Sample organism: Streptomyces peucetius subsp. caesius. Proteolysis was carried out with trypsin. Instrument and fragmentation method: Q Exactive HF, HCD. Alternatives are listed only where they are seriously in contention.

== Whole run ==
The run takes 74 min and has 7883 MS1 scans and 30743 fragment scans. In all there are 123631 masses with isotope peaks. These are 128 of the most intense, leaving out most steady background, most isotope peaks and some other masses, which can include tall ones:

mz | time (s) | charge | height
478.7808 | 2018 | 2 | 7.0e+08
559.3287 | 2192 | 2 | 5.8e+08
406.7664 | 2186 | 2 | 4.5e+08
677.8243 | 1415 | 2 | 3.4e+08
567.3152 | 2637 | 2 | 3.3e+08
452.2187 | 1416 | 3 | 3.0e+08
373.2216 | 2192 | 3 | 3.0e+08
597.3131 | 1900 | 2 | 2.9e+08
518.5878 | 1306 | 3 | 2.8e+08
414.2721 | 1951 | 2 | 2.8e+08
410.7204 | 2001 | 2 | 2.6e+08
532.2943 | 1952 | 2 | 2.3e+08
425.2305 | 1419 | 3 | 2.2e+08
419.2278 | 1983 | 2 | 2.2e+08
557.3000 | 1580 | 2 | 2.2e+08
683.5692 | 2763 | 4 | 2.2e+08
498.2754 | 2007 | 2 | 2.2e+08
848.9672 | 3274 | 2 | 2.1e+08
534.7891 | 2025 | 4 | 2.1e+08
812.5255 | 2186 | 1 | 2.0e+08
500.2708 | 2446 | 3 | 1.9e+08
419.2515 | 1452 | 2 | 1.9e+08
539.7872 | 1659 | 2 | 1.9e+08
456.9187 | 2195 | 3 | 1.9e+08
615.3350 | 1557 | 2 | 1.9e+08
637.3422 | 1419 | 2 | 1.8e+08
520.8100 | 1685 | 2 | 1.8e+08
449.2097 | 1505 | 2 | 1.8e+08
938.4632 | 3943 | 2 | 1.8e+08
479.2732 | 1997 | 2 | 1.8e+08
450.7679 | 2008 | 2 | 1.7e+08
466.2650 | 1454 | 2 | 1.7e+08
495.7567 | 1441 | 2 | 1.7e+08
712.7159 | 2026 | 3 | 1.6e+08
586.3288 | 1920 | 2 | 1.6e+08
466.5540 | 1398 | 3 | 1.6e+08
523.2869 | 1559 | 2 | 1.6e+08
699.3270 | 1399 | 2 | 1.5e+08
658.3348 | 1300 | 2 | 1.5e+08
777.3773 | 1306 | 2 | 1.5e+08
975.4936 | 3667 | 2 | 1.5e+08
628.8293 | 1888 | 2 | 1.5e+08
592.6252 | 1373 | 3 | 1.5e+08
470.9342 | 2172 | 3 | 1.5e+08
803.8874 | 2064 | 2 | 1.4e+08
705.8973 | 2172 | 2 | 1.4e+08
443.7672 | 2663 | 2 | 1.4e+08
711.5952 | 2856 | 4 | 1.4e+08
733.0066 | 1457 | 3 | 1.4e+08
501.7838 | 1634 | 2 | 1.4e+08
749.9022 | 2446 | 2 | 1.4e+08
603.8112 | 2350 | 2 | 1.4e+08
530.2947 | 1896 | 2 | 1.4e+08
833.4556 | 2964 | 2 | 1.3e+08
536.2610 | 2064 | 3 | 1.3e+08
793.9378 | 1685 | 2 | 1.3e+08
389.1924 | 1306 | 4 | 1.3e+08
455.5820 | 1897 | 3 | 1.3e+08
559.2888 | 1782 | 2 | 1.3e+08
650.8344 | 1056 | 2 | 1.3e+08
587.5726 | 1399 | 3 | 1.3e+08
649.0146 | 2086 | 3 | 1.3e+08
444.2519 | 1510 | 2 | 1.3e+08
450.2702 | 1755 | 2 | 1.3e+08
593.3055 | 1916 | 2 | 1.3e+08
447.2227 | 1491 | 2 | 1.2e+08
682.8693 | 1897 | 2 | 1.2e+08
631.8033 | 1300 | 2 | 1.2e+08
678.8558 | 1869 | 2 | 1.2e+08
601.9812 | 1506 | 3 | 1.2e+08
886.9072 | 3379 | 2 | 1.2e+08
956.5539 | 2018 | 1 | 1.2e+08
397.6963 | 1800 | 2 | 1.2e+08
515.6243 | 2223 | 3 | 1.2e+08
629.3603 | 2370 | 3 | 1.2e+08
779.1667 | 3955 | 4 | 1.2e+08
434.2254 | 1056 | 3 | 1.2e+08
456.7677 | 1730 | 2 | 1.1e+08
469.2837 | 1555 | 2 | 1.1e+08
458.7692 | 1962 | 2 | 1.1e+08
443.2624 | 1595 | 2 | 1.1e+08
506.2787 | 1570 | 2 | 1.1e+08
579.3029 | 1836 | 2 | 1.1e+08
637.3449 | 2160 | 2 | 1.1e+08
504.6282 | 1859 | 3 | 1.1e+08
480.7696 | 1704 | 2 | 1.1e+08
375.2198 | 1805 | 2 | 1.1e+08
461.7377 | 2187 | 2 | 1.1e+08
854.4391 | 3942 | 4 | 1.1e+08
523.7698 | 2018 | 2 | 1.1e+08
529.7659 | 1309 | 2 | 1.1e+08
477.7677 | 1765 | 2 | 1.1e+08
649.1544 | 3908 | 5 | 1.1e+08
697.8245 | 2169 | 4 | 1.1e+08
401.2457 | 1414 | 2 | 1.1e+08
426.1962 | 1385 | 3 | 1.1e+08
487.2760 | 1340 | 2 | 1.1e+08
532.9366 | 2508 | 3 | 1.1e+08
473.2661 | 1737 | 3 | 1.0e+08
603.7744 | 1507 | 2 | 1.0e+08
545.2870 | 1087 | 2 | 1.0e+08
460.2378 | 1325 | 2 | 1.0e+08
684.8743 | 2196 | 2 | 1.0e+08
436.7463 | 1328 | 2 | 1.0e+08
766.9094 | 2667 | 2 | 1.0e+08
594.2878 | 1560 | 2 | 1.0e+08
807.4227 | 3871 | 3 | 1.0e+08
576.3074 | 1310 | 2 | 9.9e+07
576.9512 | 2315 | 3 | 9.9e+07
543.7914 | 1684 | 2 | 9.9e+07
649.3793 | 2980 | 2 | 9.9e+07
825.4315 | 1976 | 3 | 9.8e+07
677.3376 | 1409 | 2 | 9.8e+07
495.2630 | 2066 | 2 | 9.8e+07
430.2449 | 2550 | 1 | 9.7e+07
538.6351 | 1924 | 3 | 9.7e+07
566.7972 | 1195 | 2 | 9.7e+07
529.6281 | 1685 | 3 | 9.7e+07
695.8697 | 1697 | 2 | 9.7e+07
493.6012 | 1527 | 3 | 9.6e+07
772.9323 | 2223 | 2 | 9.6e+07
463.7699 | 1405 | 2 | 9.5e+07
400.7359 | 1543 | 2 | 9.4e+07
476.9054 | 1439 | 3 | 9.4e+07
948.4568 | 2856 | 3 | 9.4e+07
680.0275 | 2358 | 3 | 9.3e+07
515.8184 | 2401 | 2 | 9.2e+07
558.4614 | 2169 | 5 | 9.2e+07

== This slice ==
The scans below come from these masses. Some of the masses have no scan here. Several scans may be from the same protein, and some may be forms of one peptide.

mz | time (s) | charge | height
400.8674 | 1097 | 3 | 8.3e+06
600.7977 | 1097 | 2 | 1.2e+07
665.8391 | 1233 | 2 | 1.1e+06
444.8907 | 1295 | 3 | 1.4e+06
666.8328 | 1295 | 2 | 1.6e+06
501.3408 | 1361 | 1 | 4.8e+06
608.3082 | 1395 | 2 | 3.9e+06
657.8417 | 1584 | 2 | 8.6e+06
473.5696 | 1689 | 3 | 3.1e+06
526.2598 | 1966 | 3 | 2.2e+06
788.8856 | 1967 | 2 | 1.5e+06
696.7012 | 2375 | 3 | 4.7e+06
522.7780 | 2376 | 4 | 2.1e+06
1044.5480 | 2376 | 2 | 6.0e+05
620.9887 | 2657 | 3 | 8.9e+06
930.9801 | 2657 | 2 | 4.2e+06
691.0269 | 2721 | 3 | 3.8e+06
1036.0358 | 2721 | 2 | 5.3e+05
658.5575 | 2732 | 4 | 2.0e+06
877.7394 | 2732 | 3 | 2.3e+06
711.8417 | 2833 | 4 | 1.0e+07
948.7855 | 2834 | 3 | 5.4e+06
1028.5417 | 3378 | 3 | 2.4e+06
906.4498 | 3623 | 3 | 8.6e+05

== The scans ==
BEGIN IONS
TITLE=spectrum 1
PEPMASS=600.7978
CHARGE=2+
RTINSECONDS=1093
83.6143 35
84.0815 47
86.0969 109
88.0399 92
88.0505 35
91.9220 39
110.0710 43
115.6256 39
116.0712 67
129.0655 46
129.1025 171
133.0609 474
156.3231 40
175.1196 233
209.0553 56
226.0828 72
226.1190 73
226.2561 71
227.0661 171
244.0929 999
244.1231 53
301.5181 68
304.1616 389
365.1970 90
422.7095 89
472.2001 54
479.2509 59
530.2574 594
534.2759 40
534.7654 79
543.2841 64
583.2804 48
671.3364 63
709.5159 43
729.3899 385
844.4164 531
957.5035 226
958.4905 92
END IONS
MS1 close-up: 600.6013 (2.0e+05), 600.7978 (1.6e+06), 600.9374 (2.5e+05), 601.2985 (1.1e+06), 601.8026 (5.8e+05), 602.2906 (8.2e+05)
Fragment annotation:
y1 +R 175.12
y2 +E 304.16
y4 +PE 530.26
y6 +KA 729.39
y6++ 365.20
y7 +D 844.42
y7++ 422.71
y8 +I 957.50
y8++ 479.25
y9++ +Q 543.28
b2 +DQ 244.09
b4 +ID 472.20
b6 +KA 671.34
y9-H2O++ 534.28
y9-NH3++ 534.77
b2-H2O 226.08
b2-NH3 227.07
a1 88.04
imm K-NH3 84.08
imm L/I 86.10
Best match: DQIDKAPEER
Est. probability: 0.99
Source protein: Elongation factor Tu (tuf, A0ABY6ICY7)

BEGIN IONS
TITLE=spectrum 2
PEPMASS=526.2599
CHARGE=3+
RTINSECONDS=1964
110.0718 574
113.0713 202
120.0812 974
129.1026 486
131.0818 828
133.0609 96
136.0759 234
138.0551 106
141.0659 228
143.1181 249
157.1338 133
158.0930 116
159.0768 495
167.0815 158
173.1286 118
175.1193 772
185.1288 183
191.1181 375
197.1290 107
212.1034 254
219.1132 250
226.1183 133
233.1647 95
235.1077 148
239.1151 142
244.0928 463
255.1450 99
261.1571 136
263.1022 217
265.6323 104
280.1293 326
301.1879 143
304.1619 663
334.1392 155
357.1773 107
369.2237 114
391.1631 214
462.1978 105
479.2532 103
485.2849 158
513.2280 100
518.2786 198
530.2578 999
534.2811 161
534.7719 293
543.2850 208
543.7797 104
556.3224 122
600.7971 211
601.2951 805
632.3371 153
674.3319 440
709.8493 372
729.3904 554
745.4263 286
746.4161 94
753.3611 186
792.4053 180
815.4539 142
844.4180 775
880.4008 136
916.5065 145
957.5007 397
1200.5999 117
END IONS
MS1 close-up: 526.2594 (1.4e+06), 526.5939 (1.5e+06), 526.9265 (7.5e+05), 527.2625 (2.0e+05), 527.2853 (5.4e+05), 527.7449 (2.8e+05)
Against scan 1, this peptide measures about 376.18 Da heavier. Recurring here: scan 1's y1, y2, y4, y6, y7, y8, y8++ and y9++.
Fragment annotation:
y1 +R 175.12
y2 +E 304.16
y4 +PE 530.26
y4++ 265.63
y5 +A 601.30
y6 +K 729.39
y7 +D 844.42
y8 +I 957.50
y8++ 479.25
y9++ +Q 543.29
y10++ +D 600.80
y11++ +F 674.33
y12++ +A 709.85
y13++ +S 753.36
b2 +AS 159.08
y1-NH3 158.09
y4-NH3 513.23
y9-H2O++ 534.28
y9-NH3++ 534.77
b2-H2O 141.07
b3-H2O 212.10
a2 131.08
internal-AF-CO 191.12
internal-AF 219.11
internal-FD-CO 235.11
internal-DQ 244.09
internal-FD 263.10
internal-AFD 334.14
internal-DQI 357.18
internal-FDQ 391.16
internal-AFDQ 462.20
imm F 120.08
Best match: ASAFDQIDKAPEER
Est. probability: 0.99
Source protein: Elongation factor Tu (tuf, A0ABY6ICY7)

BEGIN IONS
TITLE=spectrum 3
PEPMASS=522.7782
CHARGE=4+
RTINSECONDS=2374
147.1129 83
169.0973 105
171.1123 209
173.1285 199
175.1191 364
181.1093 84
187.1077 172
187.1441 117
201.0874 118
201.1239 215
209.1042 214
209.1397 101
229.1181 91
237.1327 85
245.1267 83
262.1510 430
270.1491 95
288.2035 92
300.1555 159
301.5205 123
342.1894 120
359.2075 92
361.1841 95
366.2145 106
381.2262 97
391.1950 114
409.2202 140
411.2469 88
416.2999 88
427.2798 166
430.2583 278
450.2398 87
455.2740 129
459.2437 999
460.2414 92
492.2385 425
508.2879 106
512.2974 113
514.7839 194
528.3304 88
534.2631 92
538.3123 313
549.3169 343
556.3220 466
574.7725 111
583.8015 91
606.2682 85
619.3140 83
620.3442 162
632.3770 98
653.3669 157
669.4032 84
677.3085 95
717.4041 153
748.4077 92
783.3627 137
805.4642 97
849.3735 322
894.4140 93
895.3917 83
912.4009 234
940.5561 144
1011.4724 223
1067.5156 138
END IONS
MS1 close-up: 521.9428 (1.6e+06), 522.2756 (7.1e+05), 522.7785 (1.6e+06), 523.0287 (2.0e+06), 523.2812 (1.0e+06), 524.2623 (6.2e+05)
Fragment annotation:
y1 +R 175.12
y2 +S 262.15
y3 +E 391.20
y4 +T 492.24
y6 +YQ 783.36
y7 +E 912.40
y8 +V 1011.47
y9++ +H 574.77
b3 +QRG 342.19
b4 +I 455.27
b5 +T 556.32
b6 +I 669.40
b9 +SIA 940.56
b12++ +HVE 653.37
y2-NH3 245.13
y7-NH3 895.39
b5-H2O 538.31
b5-NH3++ 270.15
a4 427.28
internal-SIAH 409.22
Best match: QRGITISIAHVEYQTESR
Est. probability: 0.99
Source protein: Elongation factor Tu (tuf, A0ABY6ICY7)

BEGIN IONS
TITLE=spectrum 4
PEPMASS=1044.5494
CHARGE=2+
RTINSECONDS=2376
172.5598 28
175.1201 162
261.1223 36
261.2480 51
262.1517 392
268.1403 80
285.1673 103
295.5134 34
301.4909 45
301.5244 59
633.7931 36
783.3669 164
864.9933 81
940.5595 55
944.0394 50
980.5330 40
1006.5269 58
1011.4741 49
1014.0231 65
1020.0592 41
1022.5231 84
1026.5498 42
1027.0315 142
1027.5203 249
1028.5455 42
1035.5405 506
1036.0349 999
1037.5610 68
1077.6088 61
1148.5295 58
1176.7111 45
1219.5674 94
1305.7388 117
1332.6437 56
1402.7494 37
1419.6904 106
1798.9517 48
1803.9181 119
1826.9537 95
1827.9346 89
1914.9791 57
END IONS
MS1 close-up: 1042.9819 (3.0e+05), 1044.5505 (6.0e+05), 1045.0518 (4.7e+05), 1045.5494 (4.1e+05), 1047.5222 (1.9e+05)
Same neutral mass as scan 3, at another charge and at about the same time. Recurring here: scan 3's b9, y1, y2, y6 and y8.
Fragment annotation:
y1 +R 175.12
y2 +S 262.15
y6 783.37
y8 +VE 1011.47
y9 +H 1148.53
y10 +A 1219.57
y11 +I 1332.64
y12 +S 1419.69
y16 1803.92
y17++ +R 980.53
b2 +QR 285.17
b9 940.56
b10 +H 1077.61
b12 +VE 1305.74
b16 1826.95
b2-NH3 268.14
a16 1798.95
precursor-H2O++ 1035.54
precursor-NH3++ 1036.03
Best match: QRGITISIAHVEYQTESR
Est. probability: 0.99
Source protein: Elongation factor Tu (tuf, A0ABY6ICY7)

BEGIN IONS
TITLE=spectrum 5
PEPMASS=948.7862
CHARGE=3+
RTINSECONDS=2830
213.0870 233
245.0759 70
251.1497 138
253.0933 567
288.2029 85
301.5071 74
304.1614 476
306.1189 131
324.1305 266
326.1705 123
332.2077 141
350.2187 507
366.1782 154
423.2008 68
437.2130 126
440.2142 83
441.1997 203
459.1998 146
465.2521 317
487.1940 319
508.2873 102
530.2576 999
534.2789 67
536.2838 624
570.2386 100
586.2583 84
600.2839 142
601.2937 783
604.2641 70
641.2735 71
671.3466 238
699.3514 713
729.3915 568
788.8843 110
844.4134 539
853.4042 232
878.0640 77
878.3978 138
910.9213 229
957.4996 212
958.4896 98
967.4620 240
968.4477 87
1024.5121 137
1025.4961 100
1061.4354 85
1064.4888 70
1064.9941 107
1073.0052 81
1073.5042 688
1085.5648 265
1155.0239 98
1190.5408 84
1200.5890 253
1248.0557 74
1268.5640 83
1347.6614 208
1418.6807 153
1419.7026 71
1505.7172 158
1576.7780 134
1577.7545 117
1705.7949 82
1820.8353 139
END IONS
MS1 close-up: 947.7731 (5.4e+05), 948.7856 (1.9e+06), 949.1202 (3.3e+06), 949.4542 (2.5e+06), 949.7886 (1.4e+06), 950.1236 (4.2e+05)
Compared with scan 2, this peptide measures about 1267.58 Da heavier. Recurring here: that scan's y2, y4, y5, y6, y7 and y8.
Fragment annotation:
y2 +ER 304.16
y4 +PE 530.26
y5 +A 601.29
y6 +K 729.39
y7 +D 844.41
y8 +I 957.50
y9 +Q 1085.56
y10 +D 1200.59
y11 +F 1347.66
y12 +A 1418.68
y13 +S 1505.72
y14 +A 1576.78
y14++ 788.88
y15 +E 1705.79
y15++ 853.40
y16 +N[Deamidated] 1820.84
y16++ 910.92
y17++ +L 967.46
y19++ +PD 1073.50
y20++ +Y 1155.02
y21++ +A 1190.54
y22++ +D 1248.06
y23+++ +H 878.06
b3 +VLH 350.22
b4 +D 465.25
b5 +A 536.28
b6 +Y 699.35
b9 +PDL 1024.51
b11 +N[Deamidated]E 1268.56
y9-H2O++ 534.28
y19-H2O++ 1064.49
y19-NH3++ 1064.99
b3-H2O 332.21
a5 508.29
internal-PD 213.09
internal-N[Deamidated]E 245.08
internal-LH 251.15
internal-HD 253.09
internal-HDA 324.13
internal-PDL 326.17
internal-LHD 366.18
internal-LHDA 437.21
internal-PDLN[Deamidated] 441.20
internal-HDAY 487.19
internal-PDLN[Deamidated]E 570.24
y23+++ iso1 878.40
Best match: VLHDAYPDLN[Deamidated]EASAFDQIDKAPEER
Est. probability: 0.99
Source protein: Elongation factor Tu (tuf, A0ABY6ICY7)

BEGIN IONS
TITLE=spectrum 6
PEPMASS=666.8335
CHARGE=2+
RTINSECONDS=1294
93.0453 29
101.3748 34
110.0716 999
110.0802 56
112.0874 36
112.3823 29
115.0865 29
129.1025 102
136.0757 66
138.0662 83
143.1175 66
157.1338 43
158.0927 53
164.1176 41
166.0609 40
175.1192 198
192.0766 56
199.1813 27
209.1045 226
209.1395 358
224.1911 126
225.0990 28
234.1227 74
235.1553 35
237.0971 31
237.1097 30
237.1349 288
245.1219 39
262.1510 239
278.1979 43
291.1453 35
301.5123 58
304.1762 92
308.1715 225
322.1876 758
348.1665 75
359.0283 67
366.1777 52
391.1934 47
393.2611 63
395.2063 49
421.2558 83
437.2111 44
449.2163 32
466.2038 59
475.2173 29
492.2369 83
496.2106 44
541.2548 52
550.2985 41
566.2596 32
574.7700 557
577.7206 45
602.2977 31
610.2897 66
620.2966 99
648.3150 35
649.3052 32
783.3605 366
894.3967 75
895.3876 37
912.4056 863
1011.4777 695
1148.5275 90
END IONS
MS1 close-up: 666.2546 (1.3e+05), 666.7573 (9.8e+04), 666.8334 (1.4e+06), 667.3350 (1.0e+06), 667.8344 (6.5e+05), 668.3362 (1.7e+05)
Compared with scan 3, this peptide measures about 755.43 Da lighter. Shared peaks include that scan's y1, y2, y3, y4, y6, y7, y8 and y9++.
Fragment annotation:
y1 +R 175.12
y2 +S 262.15
y3 +E 391.19
y4 +T 492.24
y5 +Q 620.30
y6 +Y 783.36
y7 +E 912.41
y8 +V 1011.48
y9 +H 1148.53
y9++ 574.77
y10++ +A 610.29
b3 +IAH 322.19
b4 +V 421.26
b5 +E 550.30
y1-NH3 158.09
y2-NH3 245.12
y4-NH3 475.22
y7-H2O 894.40
y7-NH3 895.39
y9-NH3++ 566.26
b3-H2O 304.18
a2 157.13
a4 393.26
internal-AH 209.10
internal-HV-CO 209.14
internal-HV 237.13
internal-AHV 308.17
internal-HVE-H2O 348.17
internal-HVE 366.18
internal-AHVE 437.21
imm H 110.07
imm R-NH3 112.09
imm Y 136.08
Best match: IAHVEYQTESR
Est. probability: 0.99
Source protein: Elongation factor Tu (tuf, A0ABY6ICY7)

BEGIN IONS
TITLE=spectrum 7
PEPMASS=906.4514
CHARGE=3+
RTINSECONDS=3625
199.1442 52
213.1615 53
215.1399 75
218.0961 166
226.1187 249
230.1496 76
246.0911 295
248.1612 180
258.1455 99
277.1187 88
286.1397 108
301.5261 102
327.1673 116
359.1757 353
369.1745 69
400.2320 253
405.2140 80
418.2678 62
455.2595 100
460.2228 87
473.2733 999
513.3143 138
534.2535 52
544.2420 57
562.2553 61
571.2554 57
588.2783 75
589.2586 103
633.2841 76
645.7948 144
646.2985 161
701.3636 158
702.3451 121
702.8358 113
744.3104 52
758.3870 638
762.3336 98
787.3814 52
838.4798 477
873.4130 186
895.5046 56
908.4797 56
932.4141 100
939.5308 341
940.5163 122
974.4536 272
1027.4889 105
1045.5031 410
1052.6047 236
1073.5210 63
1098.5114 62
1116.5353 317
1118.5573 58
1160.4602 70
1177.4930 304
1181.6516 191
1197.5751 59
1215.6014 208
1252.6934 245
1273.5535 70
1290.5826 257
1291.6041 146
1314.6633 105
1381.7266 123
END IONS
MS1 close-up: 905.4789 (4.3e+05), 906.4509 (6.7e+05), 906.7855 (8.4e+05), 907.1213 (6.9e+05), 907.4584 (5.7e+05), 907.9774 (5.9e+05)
Fragment annotation:
y2 +TK 248.16
y4 +PQ 473.27
y6 +PM 701.36
y7 +G 758.39
y8 +D 873.41
y9 +T 974.45
y10 +A 1045.50
y11 +A 1116.54
y12 +V 1215.60
y13 +V 1314.66
b2 +NM 246.09
b3 +I 359.18
b4 +T 460.22
b6 +GA 588.28
b8 +AQ 787.38
b12 1177.49
b13 +I 1290.58
y2-H2O 230.15
y4-H2O 455.26
y10-H2O 1027.49
y11-H2O 1098.51
b6-NH3 571.26
b12-NH3 1160.46
b13-NH3 1273.55
a2 218.10
internal-VV 199.14
internal-LV 213.16
internal-IT 215.14
internal-PQ 226.12
internal-PQT 327.17
Best match: NMITGAAQM[Oxidation]DGAILVVAATDGPMPQTK
Est. probability: 0.99
Source protein: Elongation factor Tu (tuf, A0ABY6ICY7)

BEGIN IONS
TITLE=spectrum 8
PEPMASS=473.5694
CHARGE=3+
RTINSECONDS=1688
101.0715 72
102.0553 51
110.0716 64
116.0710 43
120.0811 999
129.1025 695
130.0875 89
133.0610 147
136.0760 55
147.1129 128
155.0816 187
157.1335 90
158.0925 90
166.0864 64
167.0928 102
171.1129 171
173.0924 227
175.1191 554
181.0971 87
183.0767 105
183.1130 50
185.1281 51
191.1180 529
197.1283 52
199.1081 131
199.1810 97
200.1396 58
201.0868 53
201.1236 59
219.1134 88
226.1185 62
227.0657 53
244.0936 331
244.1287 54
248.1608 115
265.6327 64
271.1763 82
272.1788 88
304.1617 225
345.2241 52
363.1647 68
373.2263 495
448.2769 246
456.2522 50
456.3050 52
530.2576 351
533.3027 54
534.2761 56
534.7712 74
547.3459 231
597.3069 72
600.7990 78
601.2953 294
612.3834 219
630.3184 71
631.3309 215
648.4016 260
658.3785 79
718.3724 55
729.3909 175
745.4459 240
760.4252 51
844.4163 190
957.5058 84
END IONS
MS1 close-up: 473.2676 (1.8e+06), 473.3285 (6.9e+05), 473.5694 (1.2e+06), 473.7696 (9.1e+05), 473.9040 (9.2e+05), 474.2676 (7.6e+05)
Against scan 2, this peptide measures about 158.07 Da lighter. The peaks in common include that scan's y2, y4, y4++, y5, y6, y7, y8 and y10++.
Fragment annotation:
y1 +R 175.12
y2 +E 304.16
y4 +PE 530.26
y4++ 265.63
y5 +A 601.30
y6 +K 729.39
y7 +D 844.42
y8 +I 957.51
y10++ +DQ 600.80
b2 +AF 219.11
y1-NH3 158.09
y9-H2O++ 534.28
y9-NH3++ 534.77
a2 191.12
imm Q 101.07
imm E 102.06
imm F 120.08
Best match: AFDQIDKAPEER
Est. probability: 0.99
Source protein: Elongation factor Tu (tuf, A0ABY6ICY7)

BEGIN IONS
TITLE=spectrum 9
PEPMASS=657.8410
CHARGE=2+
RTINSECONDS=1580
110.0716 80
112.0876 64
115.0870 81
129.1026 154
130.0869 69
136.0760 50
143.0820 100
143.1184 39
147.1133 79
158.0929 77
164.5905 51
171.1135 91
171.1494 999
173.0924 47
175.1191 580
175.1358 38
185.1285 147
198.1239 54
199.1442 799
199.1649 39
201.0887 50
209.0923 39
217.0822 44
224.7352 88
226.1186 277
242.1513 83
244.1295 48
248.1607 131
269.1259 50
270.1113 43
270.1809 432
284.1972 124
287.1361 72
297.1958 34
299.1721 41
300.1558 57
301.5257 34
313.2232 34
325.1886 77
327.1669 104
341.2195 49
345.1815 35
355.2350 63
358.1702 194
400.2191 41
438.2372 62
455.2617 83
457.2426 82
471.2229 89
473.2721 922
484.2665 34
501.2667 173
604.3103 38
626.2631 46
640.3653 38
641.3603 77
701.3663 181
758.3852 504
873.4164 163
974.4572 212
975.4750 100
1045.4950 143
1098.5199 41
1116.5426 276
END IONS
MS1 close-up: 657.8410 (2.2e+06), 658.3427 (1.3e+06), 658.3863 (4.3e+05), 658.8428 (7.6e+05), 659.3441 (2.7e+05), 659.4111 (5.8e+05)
Relative to scan 7, this peptide measures about 1402.66 Da lighter. The peaks in common include that scan's y2, y4, y6, y7, y8, y9, y10 and y11.
Fragment annotation:
y1 +K 147.11
y2 +T 248.16
y4 +PQ 473.27
y5 +M 604.31
y6 +P 701.37
y7 +G 758.39
y8 +D 873.42
y9 +T 974.46
y10 +A 1045.50
y11 +A 1116.54
b2 +VV 199.14
b3 +A 270.18
b4 +A 341.22
y1-H2O 129.10
y1-NH3 130.09
y4-H2O 455.26
y11-H2O 1098.52
a2 171.15
a4 313.22
internal-AA-CO 115.09
internal-AA 143.08
internal-VA-CO 143.12
internal-VA 171.11
internal-AT 173.09
internal-PQ-CO 198.12
internal-TD 217.08
internal-PQ 226.12
internal-VAA 242.15
internal-AAT 244.13
internal-PQT 327.17
Best match: VVAATDGPMPQTK
Est. probability: 0.99
Source protein: Elongation factor Tu (tuf, A0ABY6ICY7)

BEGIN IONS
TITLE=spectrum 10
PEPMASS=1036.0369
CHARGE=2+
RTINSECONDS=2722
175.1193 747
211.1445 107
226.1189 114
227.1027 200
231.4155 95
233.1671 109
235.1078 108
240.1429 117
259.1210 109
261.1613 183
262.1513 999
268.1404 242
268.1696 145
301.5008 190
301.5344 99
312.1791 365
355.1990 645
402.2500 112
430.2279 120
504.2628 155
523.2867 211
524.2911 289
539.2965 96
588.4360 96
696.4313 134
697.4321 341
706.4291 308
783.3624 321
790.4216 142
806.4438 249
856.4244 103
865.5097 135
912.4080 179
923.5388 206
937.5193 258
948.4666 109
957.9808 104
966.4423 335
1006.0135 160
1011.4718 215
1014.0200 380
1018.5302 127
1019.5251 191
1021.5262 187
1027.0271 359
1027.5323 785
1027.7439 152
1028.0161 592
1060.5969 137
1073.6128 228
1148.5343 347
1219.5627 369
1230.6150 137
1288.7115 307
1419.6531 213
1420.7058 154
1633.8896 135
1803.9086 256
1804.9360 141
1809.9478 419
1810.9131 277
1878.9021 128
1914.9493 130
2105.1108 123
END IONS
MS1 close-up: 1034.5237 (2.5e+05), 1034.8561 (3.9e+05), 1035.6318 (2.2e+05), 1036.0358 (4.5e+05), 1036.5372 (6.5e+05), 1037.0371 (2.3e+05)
Compared with scan 3, the neutral mass is about 17.02 Da lighter. The peaks in common include that scan's y1, y2, y6, y7 and y8. Moved by the same mass: that scan's b5 to 539.30, b9 to 923.54.
Fragment annotation:
y1 +R 175.12
y2 +S 262.15
y6 783.36
y7 +E 912.41
y8 +V 1011.47
y9 +H 1148.53
y10 +A 1219.56
y16 1803.91
b2 +[Gln->pyro-Glu]-QR 268.14
b5 +GIT 539.30
b9 923.54
b10 +H 1060.60
b12 +VE 1288.71
b14++ +YQ 790.42
b16 +TE 1809.95
b17-H2O 1878.90
a2 240.14
precursor-H2O++ 1027.03
precursor-NH3++ 1027.53
Best match: [Gln->pyro-Glu]-QRGITISIAHVEYQTESR
Est. probability: 0.99
Source protein: Elongation factor Tu (tuf, A0ABY6ICY7)

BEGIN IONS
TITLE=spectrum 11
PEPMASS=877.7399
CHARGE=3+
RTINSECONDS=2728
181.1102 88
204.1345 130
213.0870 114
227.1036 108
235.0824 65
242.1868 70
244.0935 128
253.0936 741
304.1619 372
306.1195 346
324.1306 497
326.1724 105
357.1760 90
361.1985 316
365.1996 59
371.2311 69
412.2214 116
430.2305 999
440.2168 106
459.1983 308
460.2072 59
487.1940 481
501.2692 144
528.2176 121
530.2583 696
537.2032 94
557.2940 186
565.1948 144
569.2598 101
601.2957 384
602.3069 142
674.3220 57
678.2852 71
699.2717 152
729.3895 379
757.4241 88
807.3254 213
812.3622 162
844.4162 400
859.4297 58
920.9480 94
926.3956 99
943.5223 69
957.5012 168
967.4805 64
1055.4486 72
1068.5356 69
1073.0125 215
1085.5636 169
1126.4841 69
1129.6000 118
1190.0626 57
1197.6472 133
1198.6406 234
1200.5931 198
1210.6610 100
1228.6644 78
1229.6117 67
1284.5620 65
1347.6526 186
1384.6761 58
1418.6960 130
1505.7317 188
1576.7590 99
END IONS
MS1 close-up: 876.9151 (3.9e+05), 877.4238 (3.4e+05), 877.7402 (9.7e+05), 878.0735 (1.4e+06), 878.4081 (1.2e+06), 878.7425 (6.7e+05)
Compared with scan 2, this peptide measures about 1054.44 Da heavier. Shared peaks include that scan's y2, y4, y5, y6, y7 and y8.
Fragment annotation:
y2 +ER 304.16
y4 +PE 530.26
y5 +A 601.30
y6 +K 729.39
y6++ 365.20
y7 +D 844.42
y8 +I 957.50
y9 +Q 1085.56
y10 +D 1200.59
y11 +F 1347.65
y12 +A 1418.70
y13 +S 1505.73
y14 +A 1576.76
y19++ 1073.01
y21++ +AY 1190.06
b2 +HD 253.09
b3 +A 324.13
b4 +Y 487.19
b6 +PD 699.27
b7 +L 812.36
b8 +N 926.40
b9 +E 1055.45
b10 +A 1126.48
b12 +SA 1284.56
y9-NH3 1068.54
b2-H2O 235.08
b3-H2O 306.12
a4 459.20
internal-PD 213.09
internal-PE 227.10
internal-NE 244.09
internal-PDL 326.17
internal-LNE 357.18
internal-DKAP 412.22
internal-PDLN 440.22
internal-PDLNE 569.26
Best match: HDAYPDLNEASAFDQIDKAPEER
Est. probability: 0.99
Source protein: Elongation factor Tu (tuf, A0ABY6ICY7)

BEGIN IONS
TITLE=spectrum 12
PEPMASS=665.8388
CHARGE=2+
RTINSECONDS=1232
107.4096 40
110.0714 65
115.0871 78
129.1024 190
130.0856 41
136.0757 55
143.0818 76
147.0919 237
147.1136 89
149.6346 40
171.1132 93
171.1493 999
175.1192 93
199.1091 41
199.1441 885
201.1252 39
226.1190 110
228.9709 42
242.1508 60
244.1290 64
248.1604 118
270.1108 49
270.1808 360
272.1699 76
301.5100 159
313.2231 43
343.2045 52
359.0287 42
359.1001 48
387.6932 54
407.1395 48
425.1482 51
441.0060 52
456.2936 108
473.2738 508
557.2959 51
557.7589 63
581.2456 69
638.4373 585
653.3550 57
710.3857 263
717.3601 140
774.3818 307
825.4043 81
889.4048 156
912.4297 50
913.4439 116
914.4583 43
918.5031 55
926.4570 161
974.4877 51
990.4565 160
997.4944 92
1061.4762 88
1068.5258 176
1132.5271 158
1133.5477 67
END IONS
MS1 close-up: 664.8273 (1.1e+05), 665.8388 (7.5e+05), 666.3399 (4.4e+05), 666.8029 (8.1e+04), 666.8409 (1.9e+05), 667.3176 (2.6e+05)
Relative to scan 9, the neutral mass is about 16.00 Da heavier. The peaks in common include that scan's b2, b3, y1, y2 and y4. Moved by the same mass: that scan's y6 to 717.36, y7 to 774.38, y8 to 889.40, y9 to 990.46, y10 to 1061.48.
Fragment annotation:
y1 +K 147.11
y2 +T 248.16
y4 +PQ 473.27
y6 +PM[Oxidation] 717.36
y7 +G 774.38
y7++ 387.69
y8 +D 889.40
y9 +T 990.46
y10 +A 1061.48
y11 +A 1132.53
b2 +VV 199.14
b3 +A 270.18
b6 +ATD 557.30
y1-H2O 129.10
y1-NH3 130.09
y7-CH4SO 710.39
y8-CH4SO 825.40
y9-CH4SO 926.46
y10-CH4SO 997.49
y11-CH4SO 1068.53
y11-H2O++ 557.76
a2 171.15
internal-AA-CO 115.09
internal-AA 143.08
internal-VA 171.11
internal-PQ 226.12
internal-VAA 242.15
internal-AAT 244.13
internal-DGP 270.11
Best match: VVAATDGPM[Oxidation]PQTK
Est. probability: 0.99
Source protein: Elongation factor Tu (tuf, A0ABY6ICY7)

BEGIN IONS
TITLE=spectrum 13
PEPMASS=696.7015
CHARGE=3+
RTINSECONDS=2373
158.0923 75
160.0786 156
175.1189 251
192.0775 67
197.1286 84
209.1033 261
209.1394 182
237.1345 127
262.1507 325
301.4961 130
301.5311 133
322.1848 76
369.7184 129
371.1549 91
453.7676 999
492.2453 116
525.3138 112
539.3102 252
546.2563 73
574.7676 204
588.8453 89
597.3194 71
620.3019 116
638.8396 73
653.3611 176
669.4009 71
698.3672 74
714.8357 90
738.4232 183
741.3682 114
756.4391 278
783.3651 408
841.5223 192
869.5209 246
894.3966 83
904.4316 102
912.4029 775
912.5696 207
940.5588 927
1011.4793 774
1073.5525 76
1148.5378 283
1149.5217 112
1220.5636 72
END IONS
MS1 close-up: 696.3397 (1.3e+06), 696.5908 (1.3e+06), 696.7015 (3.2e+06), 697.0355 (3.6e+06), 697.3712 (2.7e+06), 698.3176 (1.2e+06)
The same neutral mass as scan 3, in a different charge state and at about the same time. Recurring here: scan 3's b12++, y1, y2, y4, y6, y7, y8 and y9++.
Fragment annotation:
y1 +R 175.12
y2 +S 262.15
y4 +TE 492.25
y5 +Q 620.30
y6 +Y 783.37
y7 +E 912.40
y8 +V 1011.48
y9 +H 1148.54
y9++ 574.77
b6 669.40
b7 +S 756.44
b8 +I 869.52
b9 +A 940.56
b10++ +H 539.31
b11++ +V 588.85
b12++ +E 653.36
y1-NH3 158.09
y7-H2O 894.40
b7-H2O 738.42
b7-H2O++ 369.72
a8 841.52
internal-AH 209.10
internal-HV-CO 209.14
internal-HV 237.13
internal-IAH 322.18
Best match: QRGITISIAHVEYQTESR
Est. probability: 0.99
Source protein: Elongation factor Tu (tuf, A0ABY6ICY7)

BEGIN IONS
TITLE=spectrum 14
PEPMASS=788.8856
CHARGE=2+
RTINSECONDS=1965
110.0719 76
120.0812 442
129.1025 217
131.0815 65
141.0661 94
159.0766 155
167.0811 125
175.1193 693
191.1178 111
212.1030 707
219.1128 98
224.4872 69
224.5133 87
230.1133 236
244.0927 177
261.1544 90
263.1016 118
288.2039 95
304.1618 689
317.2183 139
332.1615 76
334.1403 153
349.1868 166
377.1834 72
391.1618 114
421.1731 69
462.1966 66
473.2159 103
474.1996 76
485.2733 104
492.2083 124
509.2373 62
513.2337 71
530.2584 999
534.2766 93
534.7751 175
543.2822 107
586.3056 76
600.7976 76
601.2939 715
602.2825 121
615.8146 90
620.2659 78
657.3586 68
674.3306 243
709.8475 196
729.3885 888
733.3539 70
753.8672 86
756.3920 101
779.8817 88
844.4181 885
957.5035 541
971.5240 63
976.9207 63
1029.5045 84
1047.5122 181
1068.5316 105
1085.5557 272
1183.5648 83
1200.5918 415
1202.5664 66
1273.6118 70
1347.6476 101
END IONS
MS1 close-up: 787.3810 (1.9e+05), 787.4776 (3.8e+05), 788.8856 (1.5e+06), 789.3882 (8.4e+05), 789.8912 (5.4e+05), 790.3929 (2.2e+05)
Same neutral mass as scan 2, at another charge and at about the same time. Shared peaks include scan 2's y5, y6, y7, y8, y9++, y10++, y11++ and y12++.
Fragment annotation:
y1 +R 175.12
y2 +E 304.16
y4 +PE 530.26
y5 +A 601.29
y6 +K 729.39
y7 +D 844.42
y8 +I 957.50
y9 +Q 1085.56
y9++ 543.28
y10 +D 1200.59
y10++ 600.80
y11 +F 1347.65
y11++ 674.33
y12++ +A 709.85
b2 +AS 159.08
b3 +A 230.11
b4 +F 377.18
b5 +D 492.21
b6 +Q 620.27
b7 +I 733.35
b10 +DKA 1047.51
b12 +PE 1273.61
y4-NH3 513.23
y9-NH3 1068.53
y9-H2O++ 534.28
y9-NH3++ 534.78
y10-NH3 1183.56
b2-H2O 141.07
b3-H2O 212.10
b5-H2O 474.20
b10-H2O 1029.50
a2 131.08
a4 349.19
precursor-H2O++ 779.88
internal-AF-CO 191.12
internal-AF 219.11
internal-DQ 244.09
internal-FD 263.10
internal-AFD 334.14
internal-FDQ 391.16
internal-SAFD 421.17
internal-AFDQ 462.20
internal-QIDK 485.27
imm F 120.08
Best match: ASAFDQIDKAPEER
Est. probability: 0.99
Source protein: Elongation factor Tu (tuf, A0ABY6ICY7)

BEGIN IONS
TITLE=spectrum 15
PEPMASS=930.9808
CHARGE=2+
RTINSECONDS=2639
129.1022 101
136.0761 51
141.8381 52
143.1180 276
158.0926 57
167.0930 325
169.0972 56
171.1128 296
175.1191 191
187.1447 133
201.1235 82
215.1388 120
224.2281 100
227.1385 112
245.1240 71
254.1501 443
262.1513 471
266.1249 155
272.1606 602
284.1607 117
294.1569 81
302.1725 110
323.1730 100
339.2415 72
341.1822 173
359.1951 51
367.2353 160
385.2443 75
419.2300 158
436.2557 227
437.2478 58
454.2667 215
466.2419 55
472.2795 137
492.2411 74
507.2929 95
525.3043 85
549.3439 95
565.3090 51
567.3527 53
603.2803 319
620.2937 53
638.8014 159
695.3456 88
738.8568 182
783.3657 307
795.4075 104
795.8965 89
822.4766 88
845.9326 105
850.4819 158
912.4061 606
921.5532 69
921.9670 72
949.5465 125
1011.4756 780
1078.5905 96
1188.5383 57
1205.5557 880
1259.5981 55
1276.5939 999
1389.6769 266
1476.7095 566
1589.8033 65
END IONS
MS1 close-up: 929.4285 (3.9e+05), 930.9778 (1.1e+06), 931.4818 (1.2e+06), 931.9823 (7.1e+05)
Compared with scan 13, this peptide measures about 227.14 Da lighter. Recurring here: scan 13's y1, y2, y4, y5, y6, y7 and y8.
Fragment annotation:
y1 +R 175.12
y2 +S 262.15
y4 +TE 492.24
y5 +Q 620.29
y6 +Y 783.37
y7 +E 912.41
y8 +V 1011.48
y9 +H[Carbamidomethyl] 1205.56
y9++ 603.28
y10 +A 1276.59
y10++ 638.80
y11 +I 1389.68
y11++ 695.35
y12 +S 1476.71
y12++ 738.86
y13 +I 1589.80
y13++ 795.41
y14++ +T 845.93
b2 +GI 171.11
b3 +T 272.16
b4 +I 385.24
b5 +S 472.28
b8 +IAH[Carbamidomethyl] 850.48
b9 +V 949.55
b10 +E 1078.59
y1-NH3 158.09
y2-NH3 245.12
y9-NH3 1188.54
b3-H2O 254.15
b4-H2O 367.24
b5-H2O 454.27
b6-H2O 567.35
a2 143.12
a9 921.55
precursor-H2O++ 921.97
internal-IT-CO 187.14
internal-IS 201.12
internal-IT 215.14
internal-AH[Carbamidomethyl] 266.12
internal-TIS-H2O 284.16
internal-H[Carbamidomethyl]V 294.16
internal-TIS 302.17
internal-SIAH[Carbamidomethyl] 466.24
imm Y 136.08
Best match: GITISIAH[Carbamidomethyl]VEYQTESR
Est. probability: 0.90
Source protein: Elongation factor Tu (tuf, A0ABY6ICY7)

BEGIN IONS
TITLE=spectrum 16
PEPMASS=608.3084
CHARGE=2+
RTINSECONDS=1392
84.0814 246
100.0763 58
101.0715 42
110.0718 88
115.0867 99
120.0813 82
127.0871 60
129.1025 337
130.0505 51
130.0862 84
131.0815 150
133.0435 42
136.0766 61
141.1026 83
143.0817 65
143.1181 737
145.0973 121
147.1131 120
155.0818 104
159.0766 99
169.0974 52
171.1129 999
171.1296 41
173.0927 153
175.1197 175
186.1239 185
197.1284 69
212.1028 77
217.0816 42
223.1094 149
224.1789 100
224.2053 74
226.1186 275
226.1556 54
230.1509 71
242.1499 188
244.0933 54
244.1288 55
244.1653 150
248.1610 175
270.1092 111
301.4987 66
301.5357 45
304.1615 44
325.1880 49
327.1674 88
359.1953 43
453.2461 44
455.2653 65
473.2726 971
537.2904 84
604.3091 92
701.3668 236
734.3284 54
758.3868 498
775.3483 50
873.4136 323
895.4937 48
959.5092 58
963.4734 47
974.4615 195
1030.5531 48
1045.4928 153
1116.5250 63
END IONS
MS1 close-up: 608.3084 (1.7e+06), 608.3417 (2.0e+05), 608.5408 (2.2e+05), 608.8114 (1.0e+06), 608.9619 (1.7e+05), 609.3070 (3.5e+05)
Against scan 9, the neutral mass is about 99.07 Da lighter. Recurring here: scan 9's y2, y4, y5, y6, y7, y8, y9 and y10. Shifted by that mass: that scan's b3 to 171.11 (b2 here), b4 to 242.15 (b3 here).
Fragment annotation:
y1 +K 147.11
y2 +T 248.16
y4 +PQ 473.27
y5 +M 604.31
y6 +P 701.37
y7 +G 758.39
y8 +D 873.41
y9 +T 974.46
y10 +A 1045.49
b2 +VA 171.11
b3 +A 242.15
y1-H2O 129.10
y1-NH3 130.09
y2-H2O 230.15
y3-NH3 359.20
y4-H2O 455.27
b4-H2O 325.19
a2 143.12
internal-AA-CO 115.09
internal-GP-CO 127.09
internal-AA 143.08
internal-AT-CO 145.10
internal-GP 155.08
internal-AT 173.09
internal-TD 217.08
internal-PQ 226.12
internal-AAT 244.13
internal-DGP 270.11
internal-PQT 327.17
imm K-NH3 84.08
imm Q 101.07
Best match: VAATDGPMPQTK
Est. probability: 0.99
Source protein: Elongation factor Tu (tuf, A0ABY6ICY7)

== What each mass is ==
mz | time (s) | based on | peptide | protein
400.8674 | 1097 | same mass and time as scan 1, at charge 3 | DQIDKAPEER | tuf
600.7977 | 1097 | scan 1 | DQIDKAPEER | tuf
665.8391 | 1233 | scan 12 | VVAATDGPM[Oxidation]PQTK | tuf
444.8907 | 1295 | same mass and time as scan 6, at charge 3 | IAHVEYQTESR | tuf
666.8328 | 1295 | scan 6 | IAHVEYQTESR | tuf
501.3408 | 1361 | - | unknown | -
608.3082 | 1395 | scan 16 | VAATDGPMPQTK | tuf
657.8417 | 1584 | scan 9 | VVAATDGPMPQTK | tuf
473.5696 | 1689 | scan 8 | AFDQIDKAPEER | tuf
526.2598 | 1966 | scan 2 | ASAFDQIDKAPEER | tuf
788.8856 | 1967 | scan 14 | ASAFDQIDKAPEER | tuf
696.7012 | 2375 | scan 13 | QRGITISIAHVEYQTESR | tuf
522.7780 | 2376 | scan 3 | QRGITISIAHVEYQTESR | tuf
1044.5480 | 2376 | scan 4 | QRGITISIAHVEYQTESR | tuf
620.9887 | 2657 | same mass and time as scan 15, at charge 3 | GITISIAH[Carbamidomethyl]VEYQTESR | tuf
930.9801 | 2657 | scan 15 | GITISIAH[Carbamidomethyl]VEYQTESR | tuf
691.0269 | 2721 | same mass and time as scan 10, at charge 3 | [Gln->pyro-Glu]-QRGITISIAHVEYQTESR | tuf
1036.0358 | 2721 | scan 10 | [Gln->pyro-Glu]-QRGITISIAHVEYQTESR | tuf
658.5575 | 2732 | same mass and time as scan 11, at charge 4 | HDAYPDLNEASAFDQIDKAPEER | tuf
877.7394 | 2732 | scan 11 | HDAYPDLNEASAFDQIDKAPEER | tuf
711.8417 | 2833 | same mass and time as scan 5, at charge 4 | VLHDAYPDLN[Deamidated]EASAFDQIDKAPEER | tuf
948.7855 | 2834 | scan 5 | VLHDAYPDLN[Deamidated]EASAFDQIDKAPEER | tuf
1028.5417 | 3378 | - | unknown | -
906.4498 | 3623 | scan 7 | NMITGAAQM[Oxidation]DGAILVVAATDGPMPQTK | tuf

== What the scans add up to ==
- Scans 1, 2, 3, 4, 5, 6, 7, 8, 9, 10, 11, 12, 13, 14, 15 and 16: 11 peptides of Elongation factor Tu (tuf, A0ABY6ICY7). These scans cover residues 35-77 and 93-119 of its 397 residues.